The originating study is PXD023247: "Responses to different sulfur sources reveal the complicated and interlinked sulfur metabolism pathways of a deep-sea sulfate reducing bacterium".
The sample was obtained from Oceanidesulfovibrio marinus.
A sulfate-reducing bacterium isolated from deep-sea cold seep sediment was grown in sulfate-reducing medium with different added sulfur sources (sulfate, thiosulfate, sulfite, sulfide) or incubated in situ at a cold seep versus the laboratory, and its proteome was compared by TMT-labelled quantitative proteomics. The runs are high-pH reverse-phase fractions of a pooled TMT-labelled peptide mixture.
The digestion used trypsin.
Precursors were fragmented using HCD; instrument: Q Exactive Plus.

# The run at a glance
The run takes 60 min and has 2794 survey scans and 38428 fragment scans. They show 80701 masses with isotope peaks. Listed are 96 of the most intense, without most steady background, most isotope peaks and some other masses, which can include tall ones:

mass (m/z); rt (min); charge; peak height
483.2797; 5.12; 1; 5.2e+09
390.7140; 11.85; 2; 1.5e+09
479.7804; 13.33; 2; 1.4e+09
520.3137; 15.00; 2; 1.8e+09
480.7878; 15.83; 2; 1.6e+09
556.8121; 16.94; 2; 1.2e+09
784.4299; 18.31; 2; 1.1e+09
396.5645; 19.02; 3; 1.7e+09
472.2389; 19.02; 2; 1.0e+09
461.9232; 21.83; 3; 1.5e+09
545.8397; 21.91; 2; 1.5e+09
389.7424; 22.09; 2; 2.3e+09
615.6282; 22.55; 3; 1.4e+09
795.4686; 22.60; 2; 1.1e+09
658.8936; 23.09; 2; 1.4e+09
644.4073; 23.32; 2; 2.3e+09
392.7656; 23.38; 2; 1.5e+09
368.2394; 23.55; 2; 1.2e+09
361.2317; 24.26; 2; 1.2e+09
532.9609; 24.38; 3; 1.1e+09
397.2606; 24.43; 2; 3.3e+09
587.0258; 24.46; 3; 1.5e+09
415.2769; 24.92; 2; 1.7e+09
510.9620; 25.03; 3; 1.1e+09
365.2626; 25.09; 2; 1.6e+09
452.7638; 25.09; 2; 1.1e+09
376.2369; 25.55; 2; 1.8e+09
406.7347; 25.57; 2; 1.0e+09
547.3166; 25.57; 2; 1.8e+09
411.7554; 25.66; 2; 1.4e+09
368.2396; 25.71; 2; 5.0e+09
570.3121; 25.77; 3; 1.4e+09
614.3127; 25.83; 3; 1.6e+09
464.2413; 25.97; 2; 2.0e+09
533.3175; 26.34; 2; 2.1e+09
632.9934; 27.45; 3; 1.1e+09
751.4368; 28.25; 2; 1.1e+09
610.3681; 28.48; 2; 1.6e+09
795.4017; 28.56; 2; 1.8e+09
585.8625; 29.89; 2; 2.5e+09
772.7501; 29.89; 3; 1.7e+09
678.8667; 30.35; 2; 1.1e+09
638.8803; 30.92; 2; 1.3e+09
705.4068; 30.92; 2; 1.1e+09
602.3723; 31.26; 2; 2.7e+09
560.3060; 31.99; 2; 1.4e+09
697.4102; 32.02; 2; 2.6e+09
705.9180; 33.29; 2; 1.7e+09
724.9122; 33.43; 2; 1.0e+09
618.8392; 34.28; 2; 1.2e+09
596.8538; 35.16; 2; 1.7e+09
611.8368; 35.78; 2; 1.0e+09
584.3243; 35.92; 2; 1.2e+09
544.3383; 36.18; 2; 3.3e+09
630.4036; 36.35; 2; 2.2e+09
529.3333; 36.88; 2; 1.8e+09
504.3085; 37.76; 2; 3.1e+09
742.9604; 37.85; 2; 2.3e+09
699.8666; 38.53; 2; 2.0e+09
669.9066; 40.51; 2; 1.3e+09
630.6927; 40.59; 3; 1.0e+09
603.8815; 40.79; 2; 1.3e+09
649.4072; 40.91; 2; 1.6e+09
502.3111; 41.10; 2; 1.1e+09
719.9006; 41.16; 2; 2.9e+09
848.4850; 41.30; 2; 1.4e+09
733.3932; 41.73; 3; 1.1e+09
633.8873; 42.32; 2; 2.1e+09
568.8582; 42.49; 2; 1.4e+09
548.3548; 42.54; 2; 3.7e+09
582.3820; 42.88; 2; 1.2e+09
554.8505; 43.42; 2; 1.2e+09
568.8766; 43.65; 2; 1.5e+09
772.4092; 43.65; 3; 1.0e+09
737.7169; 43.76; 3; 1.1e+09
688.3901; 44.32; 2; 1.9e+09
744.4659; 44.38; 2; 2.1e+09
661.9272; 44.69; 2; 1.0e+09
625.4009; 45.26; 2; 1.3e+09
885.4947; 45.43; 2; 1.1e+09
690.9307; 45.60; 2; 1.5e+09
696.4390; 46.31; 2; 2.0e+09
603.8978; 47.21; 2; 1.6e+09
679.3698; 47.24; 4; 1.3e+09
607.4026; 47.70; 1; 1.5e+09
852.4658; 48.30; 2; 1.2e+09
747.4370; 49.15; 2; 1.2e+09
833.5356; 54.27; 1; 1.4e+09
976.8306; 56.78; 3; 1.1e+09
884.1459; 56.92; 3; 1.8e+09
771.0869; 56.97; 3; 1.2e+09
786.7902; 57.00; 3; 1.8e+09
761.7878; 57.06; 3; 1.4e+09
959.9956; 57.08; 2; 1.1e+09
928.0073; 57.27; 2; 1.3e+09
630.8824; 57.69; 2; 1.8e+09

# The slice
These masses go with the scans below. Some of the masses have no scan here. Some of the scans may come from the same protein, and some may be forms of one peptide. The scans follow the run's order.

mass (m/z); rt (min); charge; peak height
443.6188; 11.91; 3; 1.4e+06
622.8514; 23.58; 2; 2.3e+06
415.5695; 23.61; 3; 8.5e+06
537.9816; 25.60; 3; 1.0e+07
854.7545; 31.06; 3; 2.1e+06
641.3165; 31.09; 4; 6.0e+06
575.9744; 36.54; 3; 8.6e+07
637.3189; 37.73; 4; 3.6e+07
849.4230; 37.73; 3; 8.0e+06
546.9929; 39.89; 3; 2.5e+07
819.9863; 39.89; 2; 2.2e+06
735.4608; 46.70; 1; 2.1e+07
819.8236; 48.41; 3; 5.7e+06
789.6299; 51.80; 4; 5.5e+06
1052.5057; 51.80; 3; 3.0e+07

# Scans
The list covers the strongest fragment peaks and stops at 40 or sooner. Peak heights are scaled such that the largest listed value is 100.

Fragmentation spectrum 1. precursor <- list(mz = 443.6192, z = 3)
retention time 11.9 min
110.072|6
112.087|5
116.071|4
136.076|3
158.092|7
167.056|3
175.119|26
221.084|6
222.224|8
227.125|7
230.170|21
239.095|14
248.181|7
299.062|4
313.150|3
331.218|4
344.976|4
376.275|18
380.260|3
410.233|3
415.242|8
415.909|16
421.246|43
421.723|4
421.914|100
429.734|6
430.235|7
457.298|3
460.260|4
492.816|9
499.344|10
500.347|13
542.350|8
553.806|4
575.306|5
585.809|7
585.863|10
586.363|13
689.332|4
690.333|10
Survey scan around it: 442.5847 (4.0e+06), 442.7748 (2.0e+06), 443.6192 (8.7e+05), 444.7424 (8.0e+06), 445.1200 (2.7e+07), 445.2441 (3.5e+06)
Likeliest peptide: [TMT6plex]-TAK[TMT6plex]PGAVAR
Confidence: probable, 85%
Alternatives: anything else [outside chance, 15%]
Interpreted peaks: 112.087: R-17 immonium; 158.092: y1-17; 175.119: y1; 230.170: whole tag; 331.218: b1; 380.260: b3^2+; 457.298: b5^2+; 492.816: b6^2+; 542.350: b7^2+

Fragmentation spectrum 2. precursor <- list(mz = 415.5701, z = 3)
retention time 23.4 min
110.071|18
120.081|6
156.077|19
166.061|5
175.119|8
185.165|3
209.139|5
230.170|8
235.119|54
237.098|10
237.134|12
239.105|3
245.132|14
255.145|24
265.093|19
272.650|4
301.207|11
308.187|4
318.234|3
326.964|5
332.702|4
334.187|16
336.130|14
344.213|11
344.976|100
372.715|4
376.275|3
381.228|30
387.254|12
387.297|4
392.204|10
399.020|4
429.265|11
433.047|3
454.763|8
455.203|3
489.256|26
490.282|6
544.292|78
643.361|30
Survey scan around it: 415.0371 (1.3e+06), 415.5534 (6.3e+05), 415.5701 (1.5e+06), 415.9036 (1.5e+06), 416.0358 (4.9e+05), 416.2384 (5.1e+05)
Likeliest peptide: [TMT6plex]-AQDVLPHVH
Confidence: secure, 99%
Alternatives: n/a
Interpreted peaks: 110.071: H immonium; 156.077: y1; 230.170: whole tag; 237.134: y2-18; 245.132: y4^2+; 255.145: y2; 301.207: b1; 334.187: int PHV; 392.204: y3; 429.265: b2; 489.256: y4; 544.292: b3; 643.361: b4

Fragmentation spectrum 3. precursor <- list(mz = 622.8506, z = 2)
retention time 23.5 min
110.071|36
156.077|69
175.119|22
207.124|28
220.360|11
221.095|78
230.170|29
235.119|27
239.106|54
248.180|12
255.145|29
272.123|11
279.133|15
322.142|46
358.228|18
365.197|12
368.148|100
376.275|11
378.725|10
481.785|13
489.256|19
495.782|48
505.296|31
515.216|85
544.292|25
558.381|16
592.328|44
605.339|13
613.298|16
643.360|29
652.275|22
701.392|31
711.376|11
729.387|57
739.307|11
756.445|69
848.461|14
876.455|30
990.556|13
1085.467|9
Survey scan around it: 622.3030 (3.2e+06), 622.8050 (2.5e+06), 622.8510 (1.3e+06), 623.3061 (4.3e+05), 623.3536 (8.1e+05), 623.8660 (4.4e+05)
Same neutral mass as scan 2, at another charge and at about the same time. The peaks in common include that scan's b3, b4, y1, y2 and y4.
Likeliest peptide: [TMT6plex]-AQDVLPHVH
Confidence: probable, 95%
Alternatives: n/a
Interpreted peaks: 110.071: H immonium; 156.077: y1; 230.170: whole tag; 255.145: y2; 489.256: y4; 495.782: b7^2+; 544.292: b3; 643.360: b4; 756.445: b5; 990.556: b7

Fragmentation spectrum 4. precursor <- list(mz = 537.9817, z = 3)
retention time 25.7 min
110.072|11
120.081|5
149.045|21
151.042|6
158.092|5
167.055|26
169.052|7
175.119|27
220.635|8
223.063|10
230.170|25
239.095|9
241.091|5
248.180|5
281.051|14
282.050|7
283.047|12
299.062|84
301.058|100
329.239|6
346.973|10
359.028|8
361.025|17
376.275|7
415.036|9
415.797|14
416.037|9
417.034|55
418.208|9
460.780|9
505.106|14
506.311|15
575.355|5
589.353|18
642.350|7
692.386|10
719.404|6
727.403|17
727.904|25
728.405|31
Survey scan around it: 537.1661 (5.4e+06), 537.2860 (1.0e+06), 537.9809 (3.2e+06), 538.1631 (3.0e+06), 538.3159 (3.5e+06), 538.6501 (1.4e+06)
Likeliest peptide: [TMT6plex]-VSFEQK[TMT6plex]PYR
Confidence: probable, 90%
Alternatives: n/a
Interpreted peaks: 120.081: F immonium; 158.092: y1-17; 175.119: y1; 230.170: whole tag; 329.239: b1; 418.208: y3-17; 460.780: y5^2+; 589.353: b6^2+; 642.350: y8^2+; 692.386: b4; 719.404: b8^2+

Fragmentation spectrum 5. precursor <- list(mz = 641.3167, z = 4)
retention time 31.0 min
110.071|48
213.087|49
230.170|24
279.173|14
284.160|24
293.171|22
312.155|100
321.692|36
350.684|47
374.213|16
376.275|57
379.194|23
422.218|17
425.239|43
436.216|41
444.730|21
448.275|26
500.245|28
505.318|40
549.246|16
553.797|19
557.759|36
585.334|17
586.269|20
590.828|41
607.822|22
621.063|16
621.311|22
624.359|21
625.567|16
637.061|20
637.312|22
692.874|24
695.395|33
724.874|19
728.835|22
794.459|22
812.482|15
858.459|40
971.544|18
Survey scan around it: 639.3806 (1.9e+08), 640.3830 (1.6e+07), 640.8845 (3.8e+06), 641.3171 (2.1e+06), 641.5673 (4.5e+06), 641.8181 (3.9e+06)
Likeliest peptide: [TMT6plex]-AFHDGNQDGLGDFM[Oxidation]GLHEK[TMT6plex]
Confidence: secure, 99%
Alternatives: n/a
Interpreted peaks: 110.071: H immonium; 230.170: whole tag; 293.171: b3^2+; 321.692: y3^2+; 350.684: b4^2+; 376.275: y1; 379.194: b5^2+; 436.216: b6^2+; 448.275: b2; 500.245: b7^2+; 505.318: y2; 549.246: b8-17^2+; 553.797: y7^2+; 557.759: b8^2+; 585.334: b3; 586.269: b9^2+; 637.061: p-17^4+; 637.312: p-17^4+ M+1; 692.874: y11-64^2+; 724.874: y11^2+; 728.835: b12^2+; 812.482: y5

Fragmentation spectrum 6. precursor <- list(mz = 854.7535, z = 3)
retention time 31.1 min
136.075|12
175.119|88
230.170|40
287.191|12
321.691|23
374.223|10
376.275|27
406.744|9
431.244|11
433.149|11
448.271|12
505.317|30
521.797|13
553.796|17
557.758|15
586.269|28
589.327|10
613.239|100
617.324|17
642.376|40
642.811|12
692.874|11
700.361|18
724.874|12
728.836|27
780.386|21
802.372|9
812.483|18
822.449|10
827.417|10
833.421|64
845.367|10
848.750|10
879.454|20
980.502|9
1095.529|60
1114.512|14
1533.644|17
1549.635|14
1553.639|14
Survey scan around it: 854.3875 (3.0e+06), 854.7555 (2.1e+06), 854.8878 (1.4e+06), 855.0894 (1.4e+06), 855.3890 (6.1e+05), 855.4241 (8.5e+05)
The same neutral mass as scan 5, at another charge and at about the same time. Shared peaks include that scan's b9^2+, b12^2+, y1, y2, y3^2+, y5, y7^2+ and y11^2+.
Likeliest peptide: [TMT6plex]-AFHDGNQDGLGDFM[Oxidation]GLHEK[TMT6plex]
Confidence: secure, 99%
Alternatives: n/a
Interpreted peaks: 230.170: whole tag; 321.691: y3^2+; 376.275: y1; 406.744: y5^2+; 448.271: b2; 505.317: y2; 521.797: y7-64^2+; 553.796: y7^2+; 557.758: b8^2+; 586.269: b9^2+; 642.376: y3; 642.811: b10^2+; 692.874: y11-64^2+; 700.361: b4; 724.874: y11^2+; 728.836: b12^2+; 802.372: b13^2+; 812.483: y5; 833.421: p-64^3+; 848.750: p-18^3+; 1114.512: b8
Another precursor seems to contribute: [TMT6plex]-GSGWYVTDYC[Carbamidomethyl]DR, charge 2, m/z 854.39; its peaks: 175.119: y1; 374.223: b2; 431.244: b3; 613.239: y4; 617.324: b4; 780.386: b5; 879.454: b6; 980.502: b7; 1095.529: b8; 1533.644: b11

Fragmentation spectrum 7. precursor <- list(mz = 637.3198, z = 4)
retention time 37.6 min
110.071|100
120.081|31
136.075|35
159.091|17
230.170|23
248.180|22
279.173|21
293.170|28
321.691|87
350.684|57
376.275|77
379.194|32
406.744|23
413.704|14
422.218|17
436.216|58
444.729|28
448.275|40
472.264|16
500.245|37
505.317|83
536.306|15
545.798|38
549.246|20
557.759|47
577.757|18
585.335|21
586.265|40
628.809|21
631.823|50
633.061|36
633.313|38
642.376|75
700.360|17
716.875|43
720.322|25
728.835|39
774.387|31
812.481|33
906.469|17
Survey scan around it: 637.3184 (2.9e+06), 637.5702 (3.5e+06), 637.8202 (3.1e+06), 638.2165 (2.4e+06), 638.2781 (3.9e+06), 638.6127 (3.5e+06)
Against scan 5, this peptide measures about 15.99 Da lighter. Recurring here: that scan's b7^2+, b8^2+, b9^2+, b12^2+, y1, y2, y3^2+ and y5. Shifted by that mass, divided by the ion's charge: that scan's y7^2+ to 545.798, y11^2+ to 716.875.
Likeliest peptide: [TMT6plex]-AFHDGNQDGLGDFMGLHEK[TMT6plex]
Confidence: secure, 99%
Alternatives: n/a
Interpreted peaks: 110.071: H immonium; 120.081: F immonium; 230.170: whole tag; 293.170: b3^2+; 321.691: y3^2+; 350.684: b4^2+; 376.275: y1; 379.194: b5^2+; 406.744: y5^2+; 436.216: b6^2+; 448.275: b2; 472.264: y6^2+; 500.245: b7^2+; 505.317: y2; 545.798: y7^2+; 549.246: b8-17^2+; 557.759: b8^2+; 577.757: b9-17^2+; 585.335: b3; 586.265: b9^2+; 631.823: y9^2+; 633.061: p-17^4+; 633.313: p-17^4+ M+1; 642.376: y3; 700.360: b4; 716.875: y11^2+; 720.322: b12-17^2+; 728.835: b12^2+; 774.387: y12^2+; 812.481: y5

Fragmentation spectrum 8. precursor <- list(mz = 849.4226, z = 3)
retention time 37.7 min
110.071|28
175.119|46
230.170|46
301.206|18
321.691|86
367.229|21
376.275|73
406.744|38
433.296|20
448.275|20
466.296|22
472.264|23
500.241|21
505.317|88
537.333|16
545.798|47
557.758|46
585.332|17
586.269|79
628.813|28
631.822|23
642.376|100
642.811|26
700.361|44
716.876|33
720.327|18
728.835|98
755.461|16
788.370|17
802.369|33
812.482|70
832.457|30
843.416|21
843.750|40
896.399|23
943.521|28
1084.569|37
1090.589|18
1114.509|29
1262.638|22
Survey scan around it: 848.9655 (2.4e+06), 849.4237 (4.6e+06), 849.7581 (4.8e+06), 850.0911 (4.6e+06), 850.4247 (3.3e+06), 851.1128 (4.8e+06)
Same neutral mass as scan 7, at another charge and at about the same time. The peaks in common include scan 7's y3, y3^2+, y5, y5^2+, y6^2+, y7^2+, y9^2+ and y11^2+.
Likeliest peptide: [TMT6plex]-AFHDGNQDGLGDFMGLHEK[TMT6plex]
Confidence: secure, 99%
Alternatives: n/a
Interpreted peaks: 110.071: H immonium; 230.170: whole tag; 301.206: b1; 321.691: y3^2+; 376.275: y1; 406.744: y5^2+; 448.275: b2; 472.264: y6^2+; 500.241: b7^2+; 505.317: y2; 545.798: y7^2+; 557.758: b8^2+; 585.332: b3; 586.269: b9^2+; 631.822: y9^2+; 642.376: y3; 642.811: b10^2+; 700.361: b4; 716.876: y11^2+; 720.327: b12-17^2+; 728.835: b12^2+; 755.461: y4; 802.369: b13^2+; 812.482: y5; 843.416: p-18^3+; 843.750: p-17^3+; 896.399: b15^2+; 943.521: y6; 1090.589: y7; 1114.509: b8; 1262.638: y9

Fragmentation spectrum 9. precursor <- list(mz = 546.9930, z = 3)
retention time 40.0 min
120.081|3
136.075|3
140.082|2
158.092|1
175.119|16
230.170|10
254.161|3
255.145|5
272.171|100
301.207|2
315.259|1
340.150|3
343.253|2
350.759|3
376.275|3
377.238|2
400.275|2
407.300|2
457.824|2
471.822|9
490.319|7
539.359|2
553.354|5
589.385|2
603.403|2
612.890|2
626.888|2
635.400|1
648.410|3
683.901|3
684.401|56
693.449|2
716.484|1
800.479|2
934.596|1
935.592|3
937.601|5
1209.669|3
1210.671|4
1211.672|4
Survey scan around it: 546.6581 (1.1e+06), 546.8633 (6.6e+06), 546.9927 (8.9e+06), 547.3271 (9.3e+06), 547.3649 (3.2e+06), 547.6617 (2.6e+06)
Likeliest peptide: [TMT6plex]-IK[TMT6plex]LEYFDPR
Confidence: secure, 98%
Alternatives: n/a
Interpreted peaks: 120.081: F immonium; 136.075: Y immonium; 158.092: y1-17; 175.119: y1; 230.170: whole tag; 254.161: y2-18; 255.145: y2-17; 272.171: y2; 315.259: a1; 343.253: b1; 350.759: b2^2+; 407.300: b3^2+; 471.822: b4^2+; 553.354: b5^2+; 626.888: b6^2+; 684.401: b7^2+

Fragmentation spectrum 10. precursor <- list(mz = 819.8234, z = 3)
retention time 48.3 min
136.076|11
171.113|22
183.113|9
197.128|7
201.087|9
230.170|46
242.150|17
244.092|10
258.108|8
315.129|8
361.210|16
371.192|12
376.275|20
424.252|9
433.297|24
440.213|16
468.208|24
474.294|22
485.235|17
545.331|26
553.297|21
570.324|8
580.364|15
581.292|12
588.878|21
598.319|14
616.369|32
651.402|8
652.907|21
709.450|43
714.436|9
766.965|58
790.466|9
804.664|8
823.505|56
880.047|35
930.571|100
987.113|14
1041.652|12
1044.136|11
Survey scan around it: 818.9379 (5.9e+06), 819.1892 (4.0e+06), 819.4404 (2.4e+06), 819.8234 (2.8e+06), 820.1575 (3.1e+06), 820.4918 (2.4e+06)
Likeliest peptide: LGAENITLIDIQK[TMT6plex]PAAFGK[TMT6plex]
Confidence: secure, 99%
Alternatives: n/a
Interpreted peaks: 171.113: b2; 201.087: int AE; 230.170: whole tag; 242.150: b3; 244.092: int EN; 258.108: int GAE; 315.129: int AEN; 371.192: b4; 376.275: y1; 433.297: y2; 468.208: b5-17; 485.235: b5; 570.324: a6; 580.364: y3; 581.292: b6-17; 588.878: y7^2+; 598.319: b6; 651.402: y4; 652.907: y8^2+; 709.450: y9^2+; 714.436: int DIQK[TMT6plex]; 766.965: y10^2+; 823.505: y11^2+; 880.047: y12^2+; 930.571: y13^2+; 987.113: y14^2+; 1044.136: y15^2+

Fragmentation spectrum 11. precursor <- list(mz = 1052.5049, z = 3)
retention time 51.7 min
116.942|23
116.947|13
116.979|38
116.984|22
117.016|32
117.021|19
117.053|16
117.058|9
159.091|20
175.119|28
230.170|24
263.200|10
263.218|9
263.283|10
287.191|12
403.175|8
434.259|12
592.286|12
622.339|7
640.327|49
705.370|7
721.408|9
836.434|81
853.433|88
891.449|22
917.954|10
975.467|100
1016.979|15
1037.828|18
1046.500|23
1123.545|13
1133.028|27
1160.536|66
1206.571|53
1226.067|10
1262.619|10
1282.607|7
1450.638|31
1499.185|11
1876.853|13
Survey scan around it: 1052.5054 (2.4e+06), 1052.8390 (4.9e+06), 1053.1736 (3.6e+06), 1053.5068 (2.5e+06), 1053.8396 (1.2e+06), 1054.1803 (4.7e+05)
Likeliest peptide: [TMT6plex]-GFSTVDSAERPITDEDWEWLTANMR
Confidence: uncertain, 50%
Alternatives: [TMT6plex]-GFSTVDSAERPLTDEDWEWLTANMR [uncertain, 50%]
These differ only by I and L, which have the same mass.
Interpreted peaks (best match): 159.091: W immonium; 175.119: y1; 230.170: whole tag; 287.191: b1; 403.175: y3-17; 434.259: b2; 592.286: y5; 622.339: b4; 640.327: b10^2+; 705.370: y6; 721.408: b5; 836.434: b6; 853.433: b14^2+; 891.449: y7; 917.954: b15^2+; 975.467: b16^2+; 1016.979: y16^2+; 1046.500: p-18^3+; 1123.545: b9; 1133.028: b18^2+; 1160.536: y19^2+; 1206.571: y9; 1226.067: b19^2+; 1262.619: b10-17; 1282.607: b20^2+; 1450.638: y11; 1876.853: y15

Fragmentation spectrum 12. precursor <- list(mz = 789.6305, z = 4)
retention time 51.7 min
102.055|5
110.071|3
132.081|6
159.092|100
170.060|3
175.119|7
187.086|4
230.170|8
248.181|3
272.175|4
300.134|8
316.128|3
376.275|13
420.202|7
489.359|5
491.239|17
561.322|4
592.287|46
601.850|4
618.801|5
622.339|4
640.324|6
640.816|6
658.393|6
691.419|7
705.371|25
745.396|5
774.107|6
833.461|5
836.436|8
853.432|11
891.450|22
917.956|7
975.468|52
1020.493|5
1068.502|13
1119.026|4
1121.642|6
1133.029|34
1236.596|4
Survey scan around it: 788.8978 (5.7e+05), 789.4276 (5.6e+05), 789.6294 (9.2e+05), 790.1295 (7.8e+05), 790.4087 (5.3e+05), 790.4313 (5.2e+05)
Likeliest peptide: [TMT6plex]-GFSTVDSAERPITDEDWEWLTANMR
Confidence: uncertain, 50%
Alternatives: [TMT6plex]-GFSTVDSAERPLTDEDWEWLTANMR [uncertain, 50%]
These differ only by I and L, which have the same mass.
Interpreted peaks (best match): 102.055: E immonium; 159.092: W immonium; 175.119: y1; 230.170: whole tag; 316.128: int WE; 420.202: y3; 491.239: y4; 592.287: y5; 622.339: b4; 640.324: b10^2+; 705.371: y6; 745.396: b12^2+; 836.436: b6; 853.432: b14^2+; 891.450: y7; 917.956: b15^2+; 975.468: b16^2+; 1020.493: y8; 1068.502: b17^2+; 1133.029: b18^2+

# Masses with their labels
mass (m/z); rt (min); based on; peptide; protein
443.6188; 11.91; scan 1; [TMT6plex]-TAK[TMT6plex]PGAVAR; treS
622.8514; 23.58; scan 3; [TMT6plex]-AQDVLPHVH; 4Fe-4S dicluster domain-containing protein (A0ABX6NFQ7)
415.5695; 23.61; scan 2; [TMT6plex]-AQDVLPHVH; 4Fe-4S dicluster domain-containing protein (A0ABX6NFQ7)
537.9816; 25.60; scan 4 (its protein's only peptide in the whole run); [TMT6plex]-VSFEQK[TMT6plex]PYR; trpB (rests on one peptide)
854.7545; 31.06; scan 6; [TMT6plex]-AFHDGNQDGLGDFM[Oxidation]GLHEK[TMT6plex]; treS
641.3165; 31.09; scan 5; [TMT6plex]-AFHDGNQDGLGDFM[Oxidation]GLHEK[TMT6plex]; treS
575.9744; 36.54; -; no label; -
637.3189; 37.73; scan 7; [TMT6plex]-AFHDGNQDGLGDFMGLHEK[TMT6plex]; treS
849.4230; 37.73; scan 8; [TMT6plex]-AFHDGNQDGLGDFMGLHEK[TMT6plex]; treS
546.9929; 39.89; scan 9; [TMT6plex]-IK[TMT6plex]LEYFDPR; 4Fe-4S dicluster domain-containing protein (A0ABX6NFQ7)
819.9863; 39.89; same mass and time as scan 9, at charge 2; [TMT6plex]-IK[TMT6plex]LEYFDPR; 4Fe-4S dicluster domain-containing protein (A0ABX6NFQ7)
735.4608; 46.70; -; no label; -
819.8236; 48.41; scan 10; LGAENITLIDIQK[TMT6plex]PAAFGK[TMT6plex]; 4Fe-4S dicluster domain-containing protein (A0ABX6NFQ7)
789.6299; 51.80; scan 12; [TMT6plex]-GFSTVDSAERPITDEDWEWLTANMR (I or L uncertain); 4Fe-4S dicluster domain-containing protein (A0ABX6NFQ7)
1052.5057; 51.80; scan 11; [TMT6plex]-GFSTVDSAERPITDEDWEWLTANMR (I or L uncertain); 4Fe-4S dicluster domain-containing protein (A0ABX6NFQ7)

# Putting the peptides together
- Scans 1, 5, 6, 7 and 8: 2 peptides of maltose alpha-D-glucosyltransferase (treS, A0A6P1ZK20). These scans cover residues 27-45 and 125-133 of its 1110 residues.
- Scans 2, 3, 9, 10, 11 and 12: 4 peptides of 4Fe-4S dicluster domain-containing protein (E8L03_08560, A0ABX6NFQ7). These scans cover residues 197-221, 457-465, 545-563 and 687-695 of its 773 residues.